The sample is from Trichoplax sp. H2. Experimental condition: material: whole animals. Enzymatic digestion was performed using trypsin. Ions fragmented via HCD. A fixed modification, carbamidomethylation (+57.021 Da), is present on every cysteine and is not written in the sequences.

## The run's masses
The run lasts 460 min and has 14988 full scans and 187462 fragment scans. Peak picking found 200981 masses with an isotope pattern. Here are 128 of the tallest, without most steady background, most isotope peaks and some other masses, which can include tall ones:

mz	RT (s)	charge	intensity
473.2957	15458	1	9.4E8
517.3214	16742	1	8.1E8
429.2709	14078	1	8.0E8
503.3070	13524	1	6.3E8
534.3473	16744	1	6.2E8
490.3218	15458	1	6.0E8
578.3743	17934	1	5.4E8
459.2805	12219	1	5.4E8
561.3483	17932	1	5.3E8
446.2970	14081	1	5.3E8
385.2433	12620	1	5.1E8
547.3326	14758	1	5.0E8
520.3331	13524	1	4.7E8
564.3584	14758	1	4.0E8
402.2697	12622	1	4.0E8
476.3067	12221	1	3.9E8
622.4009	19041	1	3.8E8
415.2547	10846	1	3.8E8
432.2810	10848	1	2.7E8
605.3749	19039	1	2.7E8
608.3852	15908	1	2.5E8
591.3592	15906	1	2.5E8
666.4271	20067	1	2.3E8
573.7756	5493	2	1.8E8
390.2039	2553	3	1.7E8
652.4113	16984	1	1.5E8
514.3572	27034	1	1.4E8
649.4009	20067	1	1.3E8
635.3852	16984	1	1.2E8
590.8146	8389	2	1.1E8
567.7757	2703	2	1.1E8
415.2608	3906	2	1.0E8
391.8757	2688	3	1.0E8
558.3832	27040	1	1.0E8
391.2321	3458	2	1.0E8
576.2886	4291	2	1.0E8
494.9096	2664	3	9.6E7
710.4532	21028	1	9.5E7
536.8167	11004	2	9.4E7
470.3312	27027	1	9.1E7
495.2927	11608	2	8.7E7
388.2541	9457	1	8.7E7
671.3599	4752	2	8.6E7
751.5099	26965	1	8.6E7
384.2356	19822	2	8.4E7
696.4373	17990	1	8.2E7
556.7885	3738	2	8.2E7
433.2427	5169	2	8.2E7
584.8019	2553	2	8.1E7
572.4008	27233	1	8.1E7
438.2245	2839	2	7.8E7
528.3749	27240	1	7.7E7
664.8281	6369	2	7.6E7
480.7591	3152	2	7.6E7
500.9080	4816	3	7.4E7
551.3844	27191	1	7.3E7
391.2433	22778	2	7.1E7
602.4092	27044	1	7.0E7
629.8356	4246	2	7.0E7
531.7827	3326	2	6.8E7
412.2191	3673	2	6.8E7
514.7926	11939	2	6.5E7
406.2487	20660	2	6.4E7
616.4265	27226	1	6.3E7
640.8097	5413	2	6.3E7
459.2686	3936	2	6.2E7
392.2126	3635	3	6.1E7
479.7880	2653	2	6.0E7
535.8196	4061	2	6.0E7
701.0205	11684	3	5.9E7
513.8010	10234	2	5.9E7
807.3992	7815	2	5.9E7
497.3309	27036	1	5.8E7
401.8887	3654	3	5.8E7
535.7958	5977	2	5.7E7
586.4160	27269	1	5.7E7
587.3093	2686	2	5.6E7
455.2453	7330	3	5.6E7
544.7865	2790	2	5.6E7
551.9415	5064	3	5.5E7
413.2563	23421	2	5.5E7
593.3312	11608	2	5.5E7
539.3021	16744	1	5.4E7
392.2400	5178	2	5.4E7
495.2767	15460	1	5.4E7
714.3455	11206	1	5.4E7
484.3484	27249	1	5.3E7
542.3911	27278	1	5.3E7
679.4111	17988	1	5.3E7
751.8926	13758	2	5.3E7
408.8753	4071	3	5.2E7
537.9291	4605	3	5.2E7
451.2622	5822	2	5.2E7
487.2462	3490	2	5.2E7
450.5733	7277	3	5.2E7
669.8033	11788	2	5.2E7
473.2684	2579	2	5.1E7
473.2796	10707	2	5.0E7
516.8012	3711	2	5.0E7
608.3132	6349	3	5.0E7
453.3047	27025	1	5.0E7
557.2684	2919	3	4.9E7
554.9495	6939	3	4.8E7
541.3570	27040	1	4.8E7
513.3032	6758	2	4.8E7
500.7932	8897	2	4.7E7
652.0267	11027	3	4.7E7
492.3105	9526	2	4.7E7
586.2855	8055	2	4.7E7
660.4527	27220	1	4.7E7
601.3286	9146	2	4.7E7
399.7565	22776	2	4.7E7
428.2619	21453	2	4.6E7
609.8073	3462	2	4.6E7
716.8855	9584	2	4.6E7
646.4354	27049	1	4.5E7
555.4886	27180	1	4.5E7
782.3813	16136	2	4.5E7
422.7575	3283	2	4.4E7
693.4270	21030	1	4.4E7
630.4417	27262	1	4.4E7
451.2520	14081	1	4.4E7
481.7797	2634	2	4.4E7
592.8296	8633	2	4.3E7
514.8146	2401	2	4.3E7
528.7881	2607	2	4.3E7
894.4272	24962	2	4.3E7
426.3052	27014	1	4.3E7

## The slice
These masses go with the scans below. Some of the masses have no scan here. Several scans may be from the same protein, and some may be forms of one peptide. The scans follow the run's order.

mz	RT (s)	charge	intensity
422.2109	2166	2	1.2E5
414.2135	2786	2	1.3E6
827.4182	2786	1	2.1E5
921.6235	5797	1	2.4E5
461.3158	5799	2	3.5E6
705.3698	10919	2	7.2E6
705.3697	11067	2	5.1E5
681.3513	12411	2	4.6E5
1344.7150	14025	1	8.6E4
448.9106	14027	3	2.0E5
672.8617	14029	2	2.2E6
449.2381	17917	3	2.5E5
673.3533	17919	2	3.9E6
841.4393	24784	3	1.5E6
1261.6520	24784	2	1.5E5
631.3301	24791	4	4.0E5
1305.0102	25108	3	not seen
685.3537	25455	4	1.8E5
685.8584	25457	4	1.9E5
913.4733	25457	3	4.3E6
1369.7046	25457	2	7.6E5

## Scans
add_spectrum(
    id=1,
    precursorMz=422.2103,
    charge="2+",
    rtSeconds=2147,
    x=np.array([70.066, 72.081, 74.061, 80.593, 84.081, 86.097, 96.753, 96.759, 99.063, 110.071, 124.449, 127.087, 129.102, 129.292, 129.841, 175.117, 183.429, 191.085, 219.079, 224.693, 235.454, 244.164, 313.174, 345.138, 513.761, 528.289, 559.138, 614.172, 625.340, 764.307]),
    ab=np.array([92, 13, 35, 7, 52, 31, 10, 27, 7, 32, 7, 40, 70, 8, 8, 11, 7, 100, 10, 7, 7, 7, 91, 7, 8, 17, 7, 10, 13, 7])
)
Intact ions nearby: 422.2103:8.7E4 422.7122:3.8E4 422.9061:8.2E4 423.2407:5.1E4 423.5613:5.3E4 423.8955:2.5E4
Leading candidate: M(ox)APPNAAR (0.90)
Matched peaks:
y1 175.117
y5 528.289
y6 625.340
y6 2+ 313.174
b2 219.079
a2 191.085
immonium P 70.066

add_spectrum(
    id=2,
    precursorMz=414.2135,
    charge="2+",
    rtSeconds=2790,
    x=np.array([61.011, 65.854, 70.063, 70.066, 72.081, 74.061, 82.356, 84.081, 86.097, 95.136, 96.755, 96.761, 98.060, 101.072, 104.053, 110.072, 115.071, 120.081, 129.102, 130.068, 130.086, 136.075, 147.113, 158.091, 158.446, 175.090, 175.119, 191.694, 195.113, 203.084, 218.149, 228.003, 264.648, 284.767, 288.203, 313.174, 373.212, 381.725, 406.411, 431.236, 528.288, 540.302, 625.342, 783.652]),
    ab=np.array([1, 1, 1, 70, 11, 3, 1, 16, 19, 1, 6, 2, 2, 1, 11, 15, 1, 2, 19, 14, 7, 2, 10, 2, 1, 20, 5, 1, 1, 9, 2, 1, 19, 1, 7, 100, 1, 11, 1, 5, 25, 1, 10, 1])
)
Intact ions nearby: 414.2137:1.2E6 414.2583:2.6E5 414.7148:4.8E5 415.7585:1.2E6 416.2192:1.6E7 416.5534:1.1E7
Relative to scan 1, this peptide measures about 15.99 Da lighter. The peaks in common include that scan's y1, y5, y6 and y6 2+. Moved by the same mass: that scan's b2 to 203.084.
Leading candidate: MAPPNAAR (0.95)
Matched peaks:
y1 175.119
y4 431.236
y5 528.288
y5 2+ 264.648
y6 625.342
y6 2+ 313.174
b2 203.084
y1-NH3 158.091
a2 175.090
int. PP 195.113
immonium P 70.066
immonium M 104.053

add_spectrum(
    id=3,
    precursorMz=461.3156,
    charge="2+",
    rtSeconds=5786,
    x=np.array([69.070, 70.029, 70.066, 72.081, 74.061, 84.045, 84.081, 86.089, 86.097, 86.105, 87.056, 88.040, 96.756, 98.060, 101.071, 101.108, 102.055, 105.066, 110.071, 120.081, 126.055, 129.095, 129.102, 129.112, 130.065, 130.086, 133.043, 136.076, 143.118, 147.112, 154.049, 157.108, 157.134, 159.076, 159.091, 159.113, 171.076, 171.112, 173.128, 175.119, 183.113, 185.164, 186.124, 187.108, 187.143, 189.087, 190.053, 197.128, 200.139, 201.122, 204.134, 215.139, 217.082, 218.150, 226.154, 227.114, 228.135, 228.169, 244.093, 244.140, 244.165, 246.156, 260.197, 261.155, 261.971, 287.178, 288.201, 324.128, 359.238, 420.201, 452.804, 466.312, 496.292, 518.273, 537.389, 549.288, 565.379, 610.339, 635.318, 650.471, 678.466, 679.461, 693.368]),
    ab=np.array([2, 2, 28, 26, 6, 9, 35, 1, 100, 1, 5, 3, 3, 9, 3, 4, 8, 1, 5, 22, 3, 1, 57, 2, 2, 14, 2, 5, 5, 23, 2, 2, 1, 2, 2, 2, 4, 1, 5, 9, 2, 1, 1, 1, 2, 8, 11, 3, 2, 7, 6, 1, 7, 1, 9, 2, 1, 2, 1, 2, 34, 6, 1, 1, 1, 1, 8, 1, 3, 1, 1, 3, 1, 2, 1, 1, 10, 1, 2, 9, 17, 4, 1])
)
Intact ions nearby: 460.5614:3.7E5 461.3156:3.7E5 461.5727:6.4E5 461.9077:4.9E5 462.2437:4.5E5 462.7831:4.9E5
Leading candidate: RPVLVLPK (0.95)
Matched peaks:
y1 147.112
y2 244.165
b4 466.312
b5 565.379
b6 678.466
y1-H2O 129.102
y1-NH3 130.086
y2-H2O 226.154
a1 129.112
a5 537.389
a6 650.471
p-NH3 2+ 452.804
int. PV 197.128
immonium P 70.066
immonium V 72.081
immonium K-NH3 84.081
immonium L/I 86.097
immonium K 101.108

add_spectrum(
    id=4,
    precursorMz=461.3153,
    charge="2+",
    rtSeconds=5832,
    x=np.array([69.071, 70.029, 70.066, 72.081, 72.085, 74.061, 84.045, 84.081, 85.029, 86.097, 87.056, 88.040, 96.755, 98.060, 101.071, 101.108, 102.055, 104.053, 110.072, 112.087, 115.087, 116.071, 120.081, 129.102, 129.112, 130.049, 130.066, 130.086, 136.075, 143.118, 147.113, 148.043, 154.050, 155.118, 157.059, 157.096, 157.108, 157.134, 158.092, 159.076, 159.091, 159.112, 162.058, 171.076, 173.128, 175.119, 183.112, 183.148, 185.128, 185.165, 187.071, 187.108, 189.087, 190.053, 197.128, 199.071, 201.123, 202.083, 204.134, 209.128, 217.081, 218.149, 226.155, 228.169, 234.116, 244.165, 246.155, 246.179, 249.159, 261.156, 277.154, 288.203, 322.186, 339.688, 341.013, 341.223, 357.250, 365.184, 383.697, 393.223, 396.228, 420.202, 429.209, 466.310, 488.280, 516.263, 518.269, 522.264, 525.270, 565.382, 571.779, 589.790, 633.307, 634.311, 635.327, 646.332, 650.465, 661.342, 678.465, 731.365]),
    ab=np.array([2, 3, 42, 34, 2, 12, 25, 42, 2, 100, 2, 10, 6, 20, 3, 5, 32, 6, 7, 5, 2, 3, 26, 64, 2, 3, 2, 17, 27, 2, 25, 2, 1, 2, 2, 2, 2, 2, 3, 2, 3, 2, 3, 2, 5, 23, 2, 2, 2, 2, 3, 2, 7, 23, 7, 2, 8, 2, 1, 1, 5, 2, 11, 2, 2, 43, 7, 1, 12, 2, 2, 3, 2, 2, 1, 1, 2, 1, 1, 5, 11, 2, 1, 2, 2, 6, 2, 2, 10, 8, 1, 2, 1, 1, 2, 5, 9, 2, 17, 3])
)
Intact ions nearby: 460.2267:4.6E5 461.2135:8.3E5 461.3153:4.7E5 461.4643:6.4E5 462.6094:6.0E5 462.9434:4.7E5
Same precursor as scan 3. Shared peaks include that scan's b4, b5, b6, y1 and y2.
Leading candidate: RPVLVLPK (0.95)
Matched peaks:
y1 147.113
y2 244.165
y3 357.250
b4 466.310
b5 565.382
b6 678.465
y1-H2O 129.102
y1-NH3 130.086
y2-H2O 226.155
a1 129.112
a6 650.465
immonium P 70.066
immonium V 72.081
immonium K-NH3 84.081
immonium L/I 86.097
immonium K 101.108
immonium R-NH3 112.087

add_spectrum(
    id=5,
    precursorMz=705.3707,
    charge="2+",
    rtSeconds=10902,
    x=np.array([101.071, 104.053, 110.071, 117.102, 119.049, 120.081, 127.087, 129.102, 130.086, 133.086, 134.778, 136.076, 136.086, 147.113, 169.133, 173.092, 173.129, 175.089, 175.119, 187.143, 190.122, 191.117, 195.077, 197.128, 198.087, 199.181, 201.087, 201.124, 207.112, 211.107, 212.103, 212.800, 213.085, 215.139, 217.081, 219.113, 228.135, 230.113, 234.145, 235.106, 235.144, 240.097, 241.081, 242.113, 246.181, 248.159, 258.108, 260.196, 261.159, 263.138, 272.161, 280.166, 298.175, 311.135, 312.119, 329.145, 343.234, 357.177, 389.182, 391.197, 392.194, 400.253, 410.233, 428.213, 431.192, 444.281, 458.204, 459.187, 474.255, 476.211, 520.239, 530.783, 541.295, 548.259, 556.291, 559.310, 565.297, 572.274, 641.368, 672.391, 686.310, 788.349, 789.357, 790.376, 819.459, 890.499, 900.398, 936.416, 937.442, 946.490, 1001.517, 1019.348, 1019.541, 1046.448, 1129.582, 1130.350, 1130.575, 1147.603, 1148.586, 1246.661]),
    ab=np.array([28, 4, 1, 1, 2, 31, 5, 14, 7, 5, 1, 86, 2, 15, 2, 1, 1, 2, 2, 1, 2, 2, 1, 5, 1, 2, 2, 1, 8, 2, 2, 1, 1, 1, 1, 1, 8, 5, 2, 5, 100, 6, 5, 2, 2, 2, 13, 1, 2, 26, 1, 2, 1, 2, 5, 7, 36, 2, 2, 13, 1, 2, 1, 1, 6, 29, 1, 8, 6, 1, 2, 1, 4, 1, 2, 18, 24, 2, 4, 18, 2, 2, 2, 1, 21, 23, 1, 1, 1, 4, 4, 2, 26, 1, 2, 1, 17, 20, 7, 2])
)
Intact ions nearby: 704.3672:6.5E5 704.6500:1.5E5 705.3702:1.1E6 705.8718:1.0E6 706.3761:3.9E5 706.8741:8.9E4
Leading candidate: YVQEAFIDTPVK (0.99)
Matched peaks:
y1 147.113
y2 246.181
y3 343.234
y4 444.281
y5 559.310
y6 672.391
y7 819.459
y7 2+ 410.233
y8 890.499
y9 1019.541
y10 1147.603
y11 1246.661
b2 263.138
b3 391.197
b4 520.239
y1-H2O 129.102
y1-NH3 130.086
y5-H2O 541.295
y10-H2O 1129.582
y10-NH3 1130.575
y10-H2O 2+ 565.297
a2 235.144
int. PV-CO 169.133
int. EA-CO 173.092
int. AF-CO 191.117
int. PV 197.128
int. EA 201.087
int. DT 217.081
int. AF 219.113
int. VQ 228.135
int. QE-CO 230.113
int. QE-H2O 240.097
int. QE 258.108
int. FI 261.159
int. TPV-H2O 280.166
int. TPV 298.175
int. QEA-H2O 311.135
int. QEA 329.145
int. VQE 357.177
int. VQEA 428.213
int. QEAF 476.211
immonium Q 101.071
immonium F 120.081
immonium Y 136.076

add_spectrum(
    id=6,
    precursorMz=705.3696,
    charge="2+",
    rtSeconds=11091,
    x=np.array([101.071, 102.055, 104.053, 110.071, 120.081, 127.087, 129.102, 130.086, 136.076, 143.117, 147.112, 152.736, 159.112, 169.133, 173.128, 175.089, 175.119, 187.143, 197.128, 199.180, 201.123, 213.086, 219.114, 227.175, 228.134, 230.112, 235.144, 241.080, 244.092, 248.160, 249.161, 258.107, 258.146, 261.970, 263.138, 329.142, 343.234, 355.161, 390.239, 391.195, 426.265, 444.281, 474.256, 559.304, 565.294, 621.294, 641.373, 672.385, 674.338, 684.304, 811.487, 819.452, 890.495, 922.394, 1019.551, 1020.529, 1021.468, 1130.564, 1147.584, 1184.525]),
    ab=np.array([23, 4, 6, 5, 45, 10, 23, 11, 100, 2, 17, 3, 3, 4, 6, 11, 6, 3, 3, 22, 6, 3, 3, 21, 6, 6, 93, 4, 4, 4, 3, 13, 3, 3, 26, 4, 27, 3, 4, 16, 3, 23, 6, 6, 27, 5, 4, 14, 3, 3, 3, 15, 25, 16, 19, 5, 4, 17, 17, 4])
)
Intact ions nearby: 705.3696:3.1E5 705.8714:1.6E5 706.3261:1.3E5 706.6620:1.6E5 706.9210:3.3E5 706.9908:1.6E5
Same precursor as scan 5, but 3 min later. Shared peaks include that scan's y3, y4, y5, y6, y7, y8, y9 and y10.
Leading candidate: YVQEAFIDTPVK (0.99)
Matched peaks:
y1 147.112
y3 343.234
y4 444.281
y5 559.304
y6 672.385
y7 819.452
y8 890.495
y9 1019.551
y10 1147.584
b2 263.138
b3 391.195
y1-H2O 129.102
y1-NH3 130.086
y4-H2O 426.265
y10-NH3 1130.564
y10-H2O 2+ 565.294
a2 235.144
int. PV-CO 169.133
int. PV 197.128
int. AF 219.114
int. VQ 228.134
int. QE-CO 230.112
int. QE 258.107
int. QEA 329.142
immonium Q 101.071
immonium E 102.055
immonium F 120.081
immonium Y 136.076

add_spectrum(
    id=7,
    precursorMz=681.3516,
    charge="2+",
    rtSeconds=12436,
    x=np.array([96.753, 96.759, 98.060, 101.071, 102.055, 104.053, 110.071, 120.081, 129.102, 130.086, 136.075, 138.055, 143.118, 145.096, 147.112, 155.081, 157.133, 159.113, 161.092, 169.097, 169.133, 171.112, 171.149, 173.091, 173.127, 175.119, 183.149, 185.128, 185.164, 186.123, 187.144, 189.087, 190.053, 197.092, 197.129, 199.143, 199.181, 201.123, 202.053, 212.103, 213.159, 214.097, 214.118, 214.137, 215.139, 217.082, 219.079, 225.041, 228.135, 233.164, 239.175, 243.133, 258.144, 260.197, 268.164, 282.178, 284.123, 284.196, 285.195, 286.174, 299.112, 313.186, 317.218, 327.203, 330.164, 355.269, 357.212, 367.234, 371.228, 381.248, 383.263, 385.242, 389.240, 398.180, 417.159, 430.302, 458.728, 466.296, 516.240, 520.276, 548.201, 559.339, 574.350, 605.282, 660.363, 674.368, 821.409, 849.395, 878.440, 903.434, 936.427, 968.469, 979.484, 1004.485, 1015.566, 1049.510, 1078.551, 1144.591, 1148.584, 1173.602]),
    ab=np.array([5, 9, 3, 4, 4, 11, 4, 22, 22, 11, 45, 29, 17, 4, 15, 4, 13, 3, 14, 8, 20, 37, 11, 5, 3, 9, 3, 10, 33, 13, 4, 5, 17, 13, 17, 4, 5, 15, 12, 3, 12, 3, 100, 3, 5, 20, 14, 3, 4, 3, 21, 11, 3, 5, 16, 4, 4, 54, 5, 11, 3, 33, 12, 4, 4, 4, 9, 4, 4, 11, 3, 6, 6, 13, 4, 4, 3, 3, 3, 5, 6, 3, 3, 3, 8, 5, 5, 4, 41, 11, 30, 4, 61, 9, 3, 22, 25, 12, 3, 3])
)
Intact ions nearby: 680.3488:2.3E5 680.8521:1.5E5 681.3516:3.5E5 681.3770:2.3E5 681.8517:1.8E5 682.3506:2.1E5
Leading candidate: VNVISDVDMIEK (0.99)
Matched peaks:
y1 147.112
y3 389.240
y4 520.276
y7 849.395
y8 936.427
y9 1049.510
y10 1148.584
b2 214.118
b3 313.186
y1-H2O 129.102
y1-NH3 130.086
y2-H2O 258.144
y3-H2O 371.228
b2-NH3 197.092
a2 186.123
a3 285.195
int. NVI 327.203
int. SDVD 417.159
immonium E 102.055
immonium M 104.053

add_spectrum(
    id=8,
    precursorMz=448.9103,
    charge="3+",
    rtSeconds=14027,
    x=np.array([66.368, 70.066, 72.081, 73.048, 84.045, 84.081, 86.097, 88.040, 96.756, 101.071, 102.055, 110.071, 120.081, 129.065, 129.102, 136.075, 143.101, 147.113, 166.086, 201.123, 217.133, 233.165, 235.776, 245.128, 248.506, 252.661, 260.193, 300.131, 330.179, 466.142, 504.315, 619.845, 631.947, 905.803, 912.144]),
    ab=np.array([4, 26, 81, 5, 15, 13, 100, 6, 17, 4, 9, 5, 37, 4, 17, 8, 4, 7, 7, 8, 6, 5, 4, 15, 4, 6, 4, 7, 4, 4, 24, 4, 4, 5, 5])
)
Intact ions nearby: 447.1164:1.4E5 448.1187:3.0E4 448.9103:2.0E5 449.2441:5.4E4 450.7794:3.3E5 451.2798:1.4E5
Leading candidate: NGQEEALVPFLK (0.90)
Matched peaks:
y1 147.113
y2 260.193
y4 504.315
y4 2+ 252.661
b3 300.131
y1-H2O 129.102
int. PF-CO 217.133
int. PF 245.128
immonium P 70.066
immonium V 72.081
immonium E-H2O 84.045
immonium K-NH3 84.081
immonium L/I 86.097
immonium Q 101.071
immonium E 102.055
immonium F 120.081

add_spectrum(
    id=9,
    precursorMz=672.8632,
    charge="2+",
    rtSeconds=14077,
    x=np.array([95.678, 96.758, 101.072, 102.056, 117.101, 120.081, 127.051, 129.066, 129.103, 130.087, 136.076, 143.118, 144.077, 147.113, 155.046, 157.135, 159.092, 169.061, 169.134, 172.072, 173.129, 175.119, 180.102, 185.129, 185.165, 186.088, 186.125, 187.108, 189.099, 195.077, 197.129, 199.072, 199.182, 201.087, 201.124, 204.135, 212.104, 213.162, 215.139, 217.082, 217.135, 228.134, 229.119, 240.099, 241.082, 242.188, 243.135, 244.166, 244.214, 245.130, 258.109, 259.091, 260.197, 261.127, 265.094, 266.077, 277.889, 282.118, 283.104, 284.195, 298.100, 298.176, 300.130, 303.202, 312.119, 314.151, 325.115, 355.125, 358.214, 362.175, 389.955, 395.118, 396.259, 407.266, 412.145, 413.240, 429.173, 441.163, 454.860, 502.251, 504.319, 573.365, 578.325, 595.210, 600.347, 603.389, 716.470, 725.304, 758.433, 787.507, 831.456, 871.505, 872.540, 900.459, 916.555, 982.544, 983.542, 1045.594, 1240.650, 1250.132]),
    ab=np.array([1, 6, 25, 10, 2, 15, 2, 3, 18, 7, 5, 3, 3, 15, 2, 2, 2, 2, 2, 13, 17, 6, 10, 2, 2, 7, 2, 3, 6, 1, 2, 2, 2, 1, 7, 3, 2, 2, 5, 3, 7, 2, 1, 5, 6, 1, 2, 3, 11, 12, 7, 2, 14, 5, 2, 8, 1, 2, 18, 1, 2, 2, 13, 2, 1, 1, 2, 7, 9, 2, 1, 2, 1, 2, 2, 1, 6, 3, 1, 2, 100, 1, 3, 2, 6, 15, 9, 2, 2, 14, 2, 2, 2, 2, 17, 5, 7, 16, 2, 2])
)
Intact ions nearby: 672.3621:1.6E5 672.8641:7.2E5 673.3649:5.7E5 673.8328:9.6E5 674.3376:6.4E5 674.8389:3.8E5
The same neutral mass as scan 8, at another charge. Shared peaks include that scan's b3, y1, y2 and y4.
Leading candidate: NGQEEALVPFLK (0.99)
Matched peaks:
y1 147.113
y2 260.197
y3 407.266
y4 504.319
y5 603.389
y6 716.470
y7 787.507
y8 916.555
y9 1045.594
b2 172.072
b3 300.130
b4 429.173
y1-H2O 129.103
y1-NH3 130.087
y2-H2O 242.188
y10-H2O 2+ 578.325
b2-NH3 155.046
b3-H2O 282.118
b3-NH3 283.104
b4-NH3 412.145
b7-NH3 725.304
a2 144.077
int. AL-CO 157.135
int. VP-CO 169.134
int. AL 185.129
int. LV-CO 185.165
int. GQ 186.088
int. VP 197.129
int. EA 201.087
int. LV 213.162
int. PF-CO 217.135
int. QE-H2O 240.099
int. EE-H2O 241.082
int. PF 245.130
int. QE 258.109
int. EE 259.091
int. ALV 284.195
int. PFL 358.214
int. EALV 413.240
immonium Q 101.072
immonium E 102.056
immonium F 120.081

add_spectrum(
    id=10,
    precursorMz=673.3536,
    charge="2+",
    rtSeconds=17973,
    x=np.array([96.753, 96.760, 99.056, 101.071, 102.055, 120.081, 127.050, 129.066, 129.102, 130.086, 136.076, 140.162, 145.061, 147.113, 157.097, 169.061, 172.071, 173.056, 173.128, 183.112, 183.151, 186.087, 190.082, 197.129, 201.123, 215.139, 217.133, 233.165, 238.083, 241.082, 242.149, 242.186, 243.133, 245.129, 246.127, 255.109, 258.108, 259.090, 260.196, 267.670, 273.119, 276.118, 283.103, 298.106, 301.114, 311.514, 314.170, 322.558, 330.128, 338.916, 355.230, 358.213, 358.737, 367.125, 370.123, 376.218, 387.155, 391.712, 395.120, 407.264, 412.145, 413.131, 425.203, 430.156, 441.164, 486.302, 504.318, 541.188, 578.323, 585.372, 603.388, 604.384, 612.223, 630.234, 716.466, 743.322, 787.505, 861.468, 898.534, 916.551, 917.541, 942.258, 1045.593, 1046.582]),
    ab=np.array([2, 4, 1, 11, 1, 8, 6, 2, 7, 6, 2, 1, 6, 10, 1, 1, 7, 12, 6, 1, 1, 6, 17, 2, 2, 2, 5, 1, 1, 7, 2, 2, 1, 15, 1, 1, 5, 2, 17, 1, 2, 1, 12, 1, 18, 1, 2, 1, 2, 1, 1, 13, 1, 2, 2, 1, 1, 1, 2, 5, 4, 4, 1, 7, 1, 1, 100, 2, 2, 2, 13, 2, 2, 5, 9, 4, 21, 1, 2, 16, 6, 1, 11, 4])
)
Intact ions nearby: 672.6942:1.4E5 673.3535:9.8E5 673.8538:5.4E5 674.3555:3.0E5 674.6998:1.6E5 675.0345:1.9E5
Relative to scan 9, the neutral mass is about 0.98 Da heavier. The peaks in common include scan 9's y2, y3, y4, y5, y6, y7, y8 and y9. Moved by the same mass: that scan's b2 to 173.056, b3 to 301.114, b4 to 430.156.
Leading candidate: N(deam)GQEEALVPFLK (0.99)
Matched peaks:
y1 147.113
y2 260.196
y3 407.264
y4 504.318
y5 603.388
y6 716.466
y6 2+ 358.737
y7 787.505
y8 916.551
y9 1045.593
b2 173.056
b3 301.114
b4 430.156
b6 630.234
b7 743.322
y1-H2O 129.102
y1-NH3 130.086
y2-H2O 242.186
y8-H2O 898.534
y10-H2O 2+ 578.323
b3-H2O 283.103
b4-H2O 412.145
b4-NH3 413.131
b5-H2O 541.188
b6-H2O 612.223
a2 145.061
a3 273.119
int. GQ 186.087
int. VP 197.129
int. PF-CO 217.133
int. EE-H2O 241.082
int. PF 245.129
int. QE 258.108
int. EE 259.090
int. EAL 314.170
int. EEA 330.128
int. PFL 358.213
immonium Q 101.071
immonium E 102.055
immonium F 120.081

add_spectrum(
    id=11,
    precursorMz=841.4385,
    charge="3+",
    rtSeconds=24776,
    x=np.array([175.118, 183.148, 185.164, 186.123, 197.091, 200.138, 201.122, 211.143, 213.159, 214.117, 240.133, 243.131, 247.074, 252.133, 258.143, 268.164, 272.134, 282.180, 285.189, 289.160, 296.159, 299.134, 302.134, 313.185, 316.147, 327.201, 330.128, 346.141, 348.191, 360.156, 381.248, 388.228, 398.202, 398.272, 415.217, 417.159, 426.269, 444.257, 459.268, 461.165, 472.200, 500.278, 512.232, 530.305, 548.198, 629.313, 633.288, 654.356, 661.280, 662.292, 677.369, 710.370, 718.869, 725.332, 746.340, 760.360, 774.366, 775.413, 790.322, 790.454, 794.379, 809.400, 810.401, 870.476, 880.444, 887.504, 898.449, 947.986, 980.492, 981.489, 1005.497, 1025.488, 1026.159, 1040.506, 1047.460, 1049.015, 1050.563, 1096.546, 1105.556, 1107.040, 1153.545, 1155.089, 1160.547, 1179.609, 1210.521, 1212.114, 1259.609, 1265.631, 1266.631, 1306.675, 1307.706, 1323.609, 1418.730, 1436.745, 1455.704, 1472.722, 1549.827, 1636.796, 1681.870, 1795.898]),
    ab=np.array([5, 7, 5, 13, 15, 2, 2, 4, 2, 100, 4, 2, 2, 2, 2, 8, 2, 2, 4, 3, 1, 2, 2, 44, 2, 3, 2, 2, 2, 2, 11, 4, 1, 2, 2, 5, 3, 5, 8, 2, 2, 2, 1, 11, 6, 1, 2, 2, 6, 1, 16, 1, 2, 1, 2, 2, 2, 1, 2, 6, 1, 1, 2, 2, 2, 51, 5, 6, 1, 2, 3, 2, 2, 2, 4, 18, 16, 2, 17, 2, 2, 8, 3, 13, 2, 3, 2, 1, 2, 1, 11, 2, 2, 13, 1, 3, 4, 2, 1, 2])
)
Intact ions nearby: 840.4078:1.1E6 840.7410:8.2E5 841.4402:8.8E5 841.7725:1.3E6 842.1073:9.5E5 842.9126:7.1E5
Against scan 7, this peptide measures about 1160.61 Da heavier. The peaks in common include that scan's b2 and b3. Moved by the same mass: scan 7's y1 to 1307.706 (y11 here), y3 to 1549.827 (y13 here).
Leading candidate: VNVISDVDMIEKEYPLFAAVNR (0.99)
Matched peaks:
y1 175.118
y2 289.160
y3 388.228
y4 459.268
y5 530.305
y6 677.369
y7 790.454
y8 887.504
y8 2+ 444.257
y9 1050.563
y10 1179.609
y11 1307.706
y11 2+ 654.356
y12 1436.745
y13 1549.827
y13 2+ 775.413
y15 1795.898
y15 2+ 898.449
y16 2+ 947.986
y17 2+ 1005.497
y18 2+ 1049.015
y19 2+ 1105.556
y20 2+ 1155.089
y21 2+ 1212.114
b2 214.117
b3 313.185
b4 426.269
b13 1472.722
y2-NH3 272.134
y8-NH3 870.476
y12-H2O 1418.730
y18-NH3 2+ 1040.506
y19-H2O 2+ 1096.546
b2-NH3 197.091
b3-NH3 296.159
b7-NH3 710.370
b13-NH3 1455.704
a2 186.123
a3 285.189
a4 398.272
int. PL-CO 183.148
int. VI-CO 185.164
int. IS 201.122
int. PL 211.143
int. VI 213.159
int. EK-H2O 240.133
int. IE 243.131
int. DM 247.074
int. EK 258.143
int. SDV 302.134
int. ISD 316.147
int. NVI 327.201
int. DVD 330.128
int. VDM 346.141
int. DMI 360.156
int. VISD 415.217
int. SDVD 417.159
int. DVDM 461.165

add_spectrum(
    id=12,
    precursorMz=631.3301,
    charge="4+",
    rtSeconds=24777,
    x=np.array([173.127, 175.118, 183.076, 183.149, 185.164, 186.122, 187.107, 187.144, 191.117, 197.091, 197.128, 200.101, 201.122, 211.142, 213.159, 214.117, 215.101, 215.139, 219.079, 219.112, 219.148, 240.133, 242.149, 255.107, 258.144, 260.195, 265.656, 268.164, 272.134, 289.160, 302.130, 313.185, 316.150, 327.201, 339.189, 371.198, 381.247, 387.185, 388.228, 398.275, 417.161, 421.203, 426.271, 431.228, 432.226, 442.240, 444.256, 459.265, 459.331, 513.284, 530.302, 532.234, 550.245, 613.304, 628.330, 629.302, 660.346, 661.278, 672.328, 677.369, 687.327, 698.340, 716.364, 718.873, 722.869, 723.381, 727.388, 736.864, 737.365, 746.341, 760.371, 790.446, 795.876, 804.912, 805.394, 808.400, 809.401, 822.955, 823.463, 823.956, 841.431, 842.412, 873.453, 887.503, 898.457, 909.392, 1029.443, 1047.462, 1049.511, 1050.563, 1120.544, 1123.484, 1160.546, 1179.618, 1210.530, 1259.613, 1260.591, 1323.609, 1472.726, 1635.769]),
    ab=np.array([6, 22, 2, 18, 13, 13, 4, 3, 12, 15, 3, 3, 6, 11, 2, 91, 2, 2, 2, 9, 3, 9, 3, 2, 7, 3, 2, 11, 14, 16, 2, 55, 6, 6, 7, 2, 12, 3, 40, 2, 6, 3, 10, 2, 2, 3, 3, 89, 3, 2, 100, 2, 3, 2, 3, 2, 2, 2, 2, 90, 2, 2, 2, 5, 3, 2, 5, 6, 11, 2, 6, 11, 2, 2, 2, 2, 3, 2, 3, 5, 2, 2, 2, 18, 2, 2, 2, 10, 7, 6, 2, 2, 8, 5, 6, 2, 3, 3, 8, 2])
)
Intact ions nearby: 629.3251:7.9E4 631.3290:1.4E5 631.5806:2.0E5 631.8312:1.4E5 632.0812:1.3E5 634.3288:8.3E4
Same neutral mass as scan 11, in a different charge state and at about the same time. Shared peaks include that scan's y5, y6, y7, y8, y8 2+, y9, y10 and y15 2+.
Leading candidate: VNVISDVDMIEKEYPLFAAVNR (0.99)
Matched peaks:
y1 175.118
y2 289.160
y3 388.228
y4 459.265
y5 530.302
y5 2+ 265.656
y6 677.369
y6 2+ 339.189
y7 790.446
y8 887.503
y8 2+ 444.256
y9 1050.563
y10 1179.618
y12 2+ 718.873
y15 2+ 898.457
y19 3+ 737.365
y21 3+ 808.400
b2 214.117
b3 313.185
b4 426.271
b6 628.330
b7 727.388
b8 842.412
b13 1472.726
b13 2+ 736.864
b14 1635.769
y2-NH3 272.134
y3-NH3 371.198
y4-NH3 442.240
y5-NH3 513.284
y6-NH3 660.346
b2-NH3 197.091
b14-H2O 2+ 809.401
a2 186.122
a4 398.275
p 3+ 841.431
int. IS-CO 173.127
int. PL-CO 183.149
int. VI-CO 185.164
int. DV-CO 187.107
int. FA-CO 191.117
int. IS 201.122
int. PL 211.142
int. VI 213.159
int. DV 215.101
int. FA 219.112
int. EK-H2O 240.133
int. AAV 242.149
int. EK 258.144
int. ISD 316.150
int. NVI 327.201
int. EKE 387.185
int. SDVD 417.161
int. KEY 421.203
int. EKEY 550.245

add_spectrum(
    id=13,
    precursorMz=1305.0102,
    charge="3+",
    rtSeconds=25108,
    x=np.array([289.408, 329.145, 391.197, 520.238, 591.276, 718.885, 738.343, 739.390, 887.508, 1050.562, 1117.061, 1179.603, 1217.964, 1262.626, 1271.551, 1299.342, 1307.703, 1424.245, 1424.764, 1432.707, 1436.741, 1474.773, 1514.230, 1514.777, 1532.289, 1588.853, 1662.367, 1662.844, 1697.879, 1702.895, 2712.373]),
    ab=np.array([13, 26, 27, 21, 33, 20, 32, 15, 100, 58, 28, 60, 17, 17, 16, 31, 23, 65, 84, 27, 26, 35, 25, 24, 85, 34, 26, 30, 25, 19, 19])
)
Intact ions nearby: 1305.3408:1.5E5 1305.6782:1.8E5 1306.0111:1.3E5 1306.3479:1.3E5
Relative to scan 11, this peptide measures about 1390.72 Da heavier. Shared peaks include that scan's y8, y9, y10, y11 and y12.
Leading candidate: YVQEAFIDTPVKVNVISDVDMIEKEYPLFAAVNR (0.90)
Matched peaks:
y8 887.508
y9 1050.562
y10 1179.603
y11 1307.703
y12 1436.741
y12 2+ 718.885
b3 391.197
b4 520.238
b5 591.276
b6 738.343
b20 2+ 1117.061
y14-H2O 1662.844
p-NH3 3+ 1299.342
int. QEA 329.145

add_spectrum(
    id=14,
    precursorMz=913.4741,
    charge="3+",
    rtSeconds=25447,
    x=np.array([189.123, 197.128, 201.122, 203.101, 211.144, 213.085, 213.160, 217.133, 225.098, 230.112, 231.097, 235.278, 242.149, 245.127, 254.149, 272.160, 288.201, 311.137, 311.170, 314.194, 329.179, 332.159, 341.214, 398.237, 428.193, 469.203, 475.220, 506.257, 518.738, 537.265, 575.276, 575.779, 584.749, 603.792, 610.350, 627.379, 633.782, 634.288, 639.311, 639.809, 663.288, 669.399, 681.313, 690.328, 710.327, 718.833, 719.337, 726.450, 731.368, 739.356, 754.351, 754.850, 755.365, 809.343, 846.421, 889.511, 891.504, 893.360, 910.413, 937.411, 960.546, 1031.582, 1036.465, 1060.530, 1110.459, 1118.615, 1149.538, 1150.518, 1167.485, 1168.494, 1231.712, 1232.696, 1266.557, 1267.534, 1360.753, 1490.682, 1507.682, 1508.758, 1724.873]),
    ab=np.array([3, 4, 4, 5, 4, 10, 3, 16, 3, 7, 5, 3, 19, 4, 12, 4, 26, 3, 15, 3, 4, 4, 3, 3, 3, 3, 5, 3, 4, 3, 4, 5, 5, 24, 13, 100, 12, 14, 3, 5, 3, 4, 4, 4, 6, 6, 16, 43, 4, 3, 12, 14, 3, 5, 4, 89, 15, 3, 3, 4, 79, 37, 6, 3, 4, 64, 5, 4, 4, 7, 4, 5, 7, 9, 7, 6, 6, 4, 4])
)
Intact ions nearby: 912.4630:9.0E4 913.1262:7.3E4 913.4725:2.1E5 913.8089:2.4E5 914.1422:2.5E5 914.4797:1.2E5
Leading candidate: ETPFSNSFEAGVLGALSAAYVPLELR (0.99)
Matched peaks:
y2 288.201
y5 627.379
y5 2+ 314.194
y6 726.450
y7 889.511
y8 960.546
y9 1031.582
y10 1118.615
b2 231.097
b4 475.220
b10 1110.459
b11 1167.485
b12 1266.557
y5-NH3 610.350
b2-H2O 213.085
b8-NH3 893.360
b15-NH3 1490.682
a2 203.101
int. VP 197.128
int. LS 201.122
int. PL 211.144
int. VL 213.160
int. PF-CO 217.133
int. SAA 230.112
int. LGA 242.149
int. PF 245.127
int. ALS-H2O 254.149
int. ALS 272.160
int. GALS 329.179
int. PFS 332.159
int. AGVL 341.214

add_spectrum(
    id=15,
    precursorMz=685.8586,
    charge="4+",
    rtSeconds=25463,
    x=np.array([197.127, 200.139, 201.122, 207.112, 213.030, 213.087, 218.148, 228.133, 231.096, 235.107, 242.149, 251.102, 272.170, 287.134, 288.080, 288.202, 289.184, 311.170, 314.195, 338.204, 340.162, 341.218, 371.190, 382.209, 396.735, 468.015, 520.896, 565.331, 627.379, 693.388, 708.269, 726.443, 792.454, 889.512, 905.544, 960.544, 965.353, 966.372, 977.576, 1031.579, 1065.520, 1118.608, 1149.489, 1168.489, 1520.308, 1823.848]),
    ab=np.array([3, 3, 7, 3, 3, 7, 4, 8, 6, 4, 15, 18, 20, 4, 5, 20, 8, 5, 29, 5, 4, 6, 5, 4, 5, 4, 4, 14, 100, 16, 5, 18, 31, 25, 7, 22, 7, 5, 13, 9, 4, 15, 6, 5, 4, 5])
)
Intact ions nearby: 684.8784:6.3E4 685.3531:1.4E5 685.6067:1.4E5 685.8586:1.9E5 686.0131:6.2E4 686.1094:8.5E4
Leading candidate: ETPFSNSFEAGVLGALSAAYVPLELR via the M+2 peak (0.90)
Matched peaks:
y2 288.202
y5 627.379
y5 2+ 314.195
y6 726.443
y7 889.512
y8 960.544
y9 1031.579
y10 1118.608
b2 231.096
b2-H2O 213.087
b11-H2O 1149.489
int. VP 197.127
int. LS 201.122
int. FS-CO 207.112
int. AGV 228.133
int. FS 235.107
int. LGA 242.149
int. AGVL 341.218

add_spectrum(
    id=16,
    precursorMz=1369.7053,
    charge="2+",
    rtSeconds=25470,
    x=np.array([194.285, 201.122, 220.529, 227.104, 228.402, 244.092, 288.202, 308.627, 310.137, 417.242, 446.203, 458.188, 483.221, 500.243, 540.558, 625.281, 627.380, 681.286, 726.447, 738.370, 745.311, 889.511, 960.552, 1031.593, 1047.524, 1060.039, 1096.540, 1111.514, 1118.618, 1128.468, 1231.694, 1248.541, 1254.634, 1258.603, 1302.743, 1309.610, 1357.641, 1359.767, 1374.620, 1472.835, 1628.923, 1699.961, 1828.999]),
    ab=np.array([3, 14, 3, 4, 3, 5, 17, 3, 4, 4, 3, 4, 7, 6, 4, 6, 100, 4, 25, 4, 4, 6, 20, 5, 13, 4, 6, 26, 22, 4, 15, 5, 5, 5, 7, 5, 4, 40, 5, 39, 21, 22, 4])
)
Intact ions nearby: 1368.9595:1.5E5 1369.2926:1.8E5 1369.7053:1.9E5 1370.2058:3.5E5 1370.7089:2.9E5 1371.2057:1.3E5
The same neutral mass as scan 14, in a different charge state and at about the same time. Shared peaks include scan 14's y2, y5, y6, y7, y8, y9 and y10.
Leading candidate: ETPFSNSFEAGVLGALSAAYVPLELR (0.99)
Matched peaks:
y2 288.202
y3 417.242
y5 627.380
y6 726.447
y7 889.511
y8 960.552
y9 1031.593
y10 1118.618
y11 1231.694
y12 1302.743
y13 1359.767
y14 1472.835
y16 1628.923
y17 1699.961
y18 1828.999
y24 2+ 1254.634
b3-H2O 310.137
b7-H2O 745.311
b12-H2O 1248.541
int. LS 201.122
int. PFSN 446.203

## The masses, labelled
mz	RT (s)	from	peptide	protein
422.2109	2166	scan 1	M(ox)APPNAAR	Cytosol aminopeptidase domain-containing protein (B3S3I1)
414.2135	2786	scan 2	MAPPNAAR	Cytosol aminopeptidase domain-containing protein (B3S3I1)
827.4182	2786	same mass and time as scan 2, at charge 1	MAPPNAAR	Cytosol aminopeptidase domain-containing protein (B3S3I1)
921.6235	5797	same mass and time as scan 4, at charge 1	RPVLVLPK	Cytosol aminopeptidase domain-containing protein (B3S3I1)
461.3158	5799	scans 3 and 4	RPVLVLPK	Cytosol aminopeptidase domain-containing protein (B3S3I1)
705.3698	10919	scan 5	YVQEAFIDTPVK	Cytosol aminopeptidase domain-containing protein (B3S3I1)
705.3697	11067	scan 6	YVQEAFIDTPVK	Cytosol aminopeptidase domain-containing protein (B3S3I1)
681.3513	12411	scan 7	VNVISDVDMIEK	Cytosol aminopeptidase domain-containing protein (B3S3I1)
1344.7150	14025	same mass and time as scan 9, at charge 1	NGQEEALVPFLK	Cytosol aminopeptidase domain-containing protein (B3S3I1)
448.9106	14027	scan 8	NGQEEALVPFLK	Cytosol aminopeptidase domain-containing protein (B3S3I1)
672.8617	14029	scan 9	NGQEEALVPFLK	Cytosol aminopeptidase domain-containing protein (B3S3I1)
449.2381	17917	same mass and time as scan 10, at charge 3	N(deam)GQEEALVPFLK	Cytosol aminopeptidase domain-containing protein (B3S3I1)
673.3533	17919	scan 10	N(deam)GQEEALVPFLK	Cytosol aminopeptidase domain-containing protein (B3S3I1)
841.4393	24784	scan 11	VNVISDVDMIEKEYPLFAAVNR	Cytosol aminopeptidase domain-containing protein (B3S3I1)
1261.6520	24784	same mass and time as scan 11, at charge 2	VNVISDVDMIEKEYPLFAAVNR	Cytosol aminopeptidase domain-containing protein (B3S3I1)
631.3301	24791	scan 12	VNVISDVDMIEKEYPLFAAVNR	Cytosol aminopeptidase domain-containing protein (B3S3I1)
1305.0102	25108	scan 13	YVQEAFIDTPVKVNVISDVDMIEKEYPLFAAVNR	Cytosol aminopeptidase domain-containing protein (B3S3I1)
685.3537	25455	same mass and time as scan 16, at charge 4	ETPFSNSFEAGVLGALSAAYVPLELR	Cytosol aminopeptidase domain-containing protein (B3S3I1)
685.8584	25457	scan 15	ETPFSNSFEAGVLGALSAAYVPLELR via the M+2 peak	Cytosol aminopeptidase domain-containing protein (B3S3I1)
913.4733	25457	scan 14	ETPFSNSFEAGVLGALSAAYVPLELR	Cytosol aminopeptidase domain-containing protein (B3S3I1)
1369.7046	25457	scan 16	ETPFSNSFEAGVLGALSAAYVPLELR	Cytosol aminopeptidase domain-containing protein (B3S3I1)

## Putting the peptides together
- Scans 1, 2, 3, 4, 5, 6, 7, 8, 9, 10, 11, 12, 13, 14, 15 and 16: 8 peptides of Cytosol aminopeptidase domain-containing protein (TRIADDRAFT_28416, B3S3I1, Trichoplax adhaerens). These scans cover residues 36-69, 88-99 and 119-160 of its 445 residues.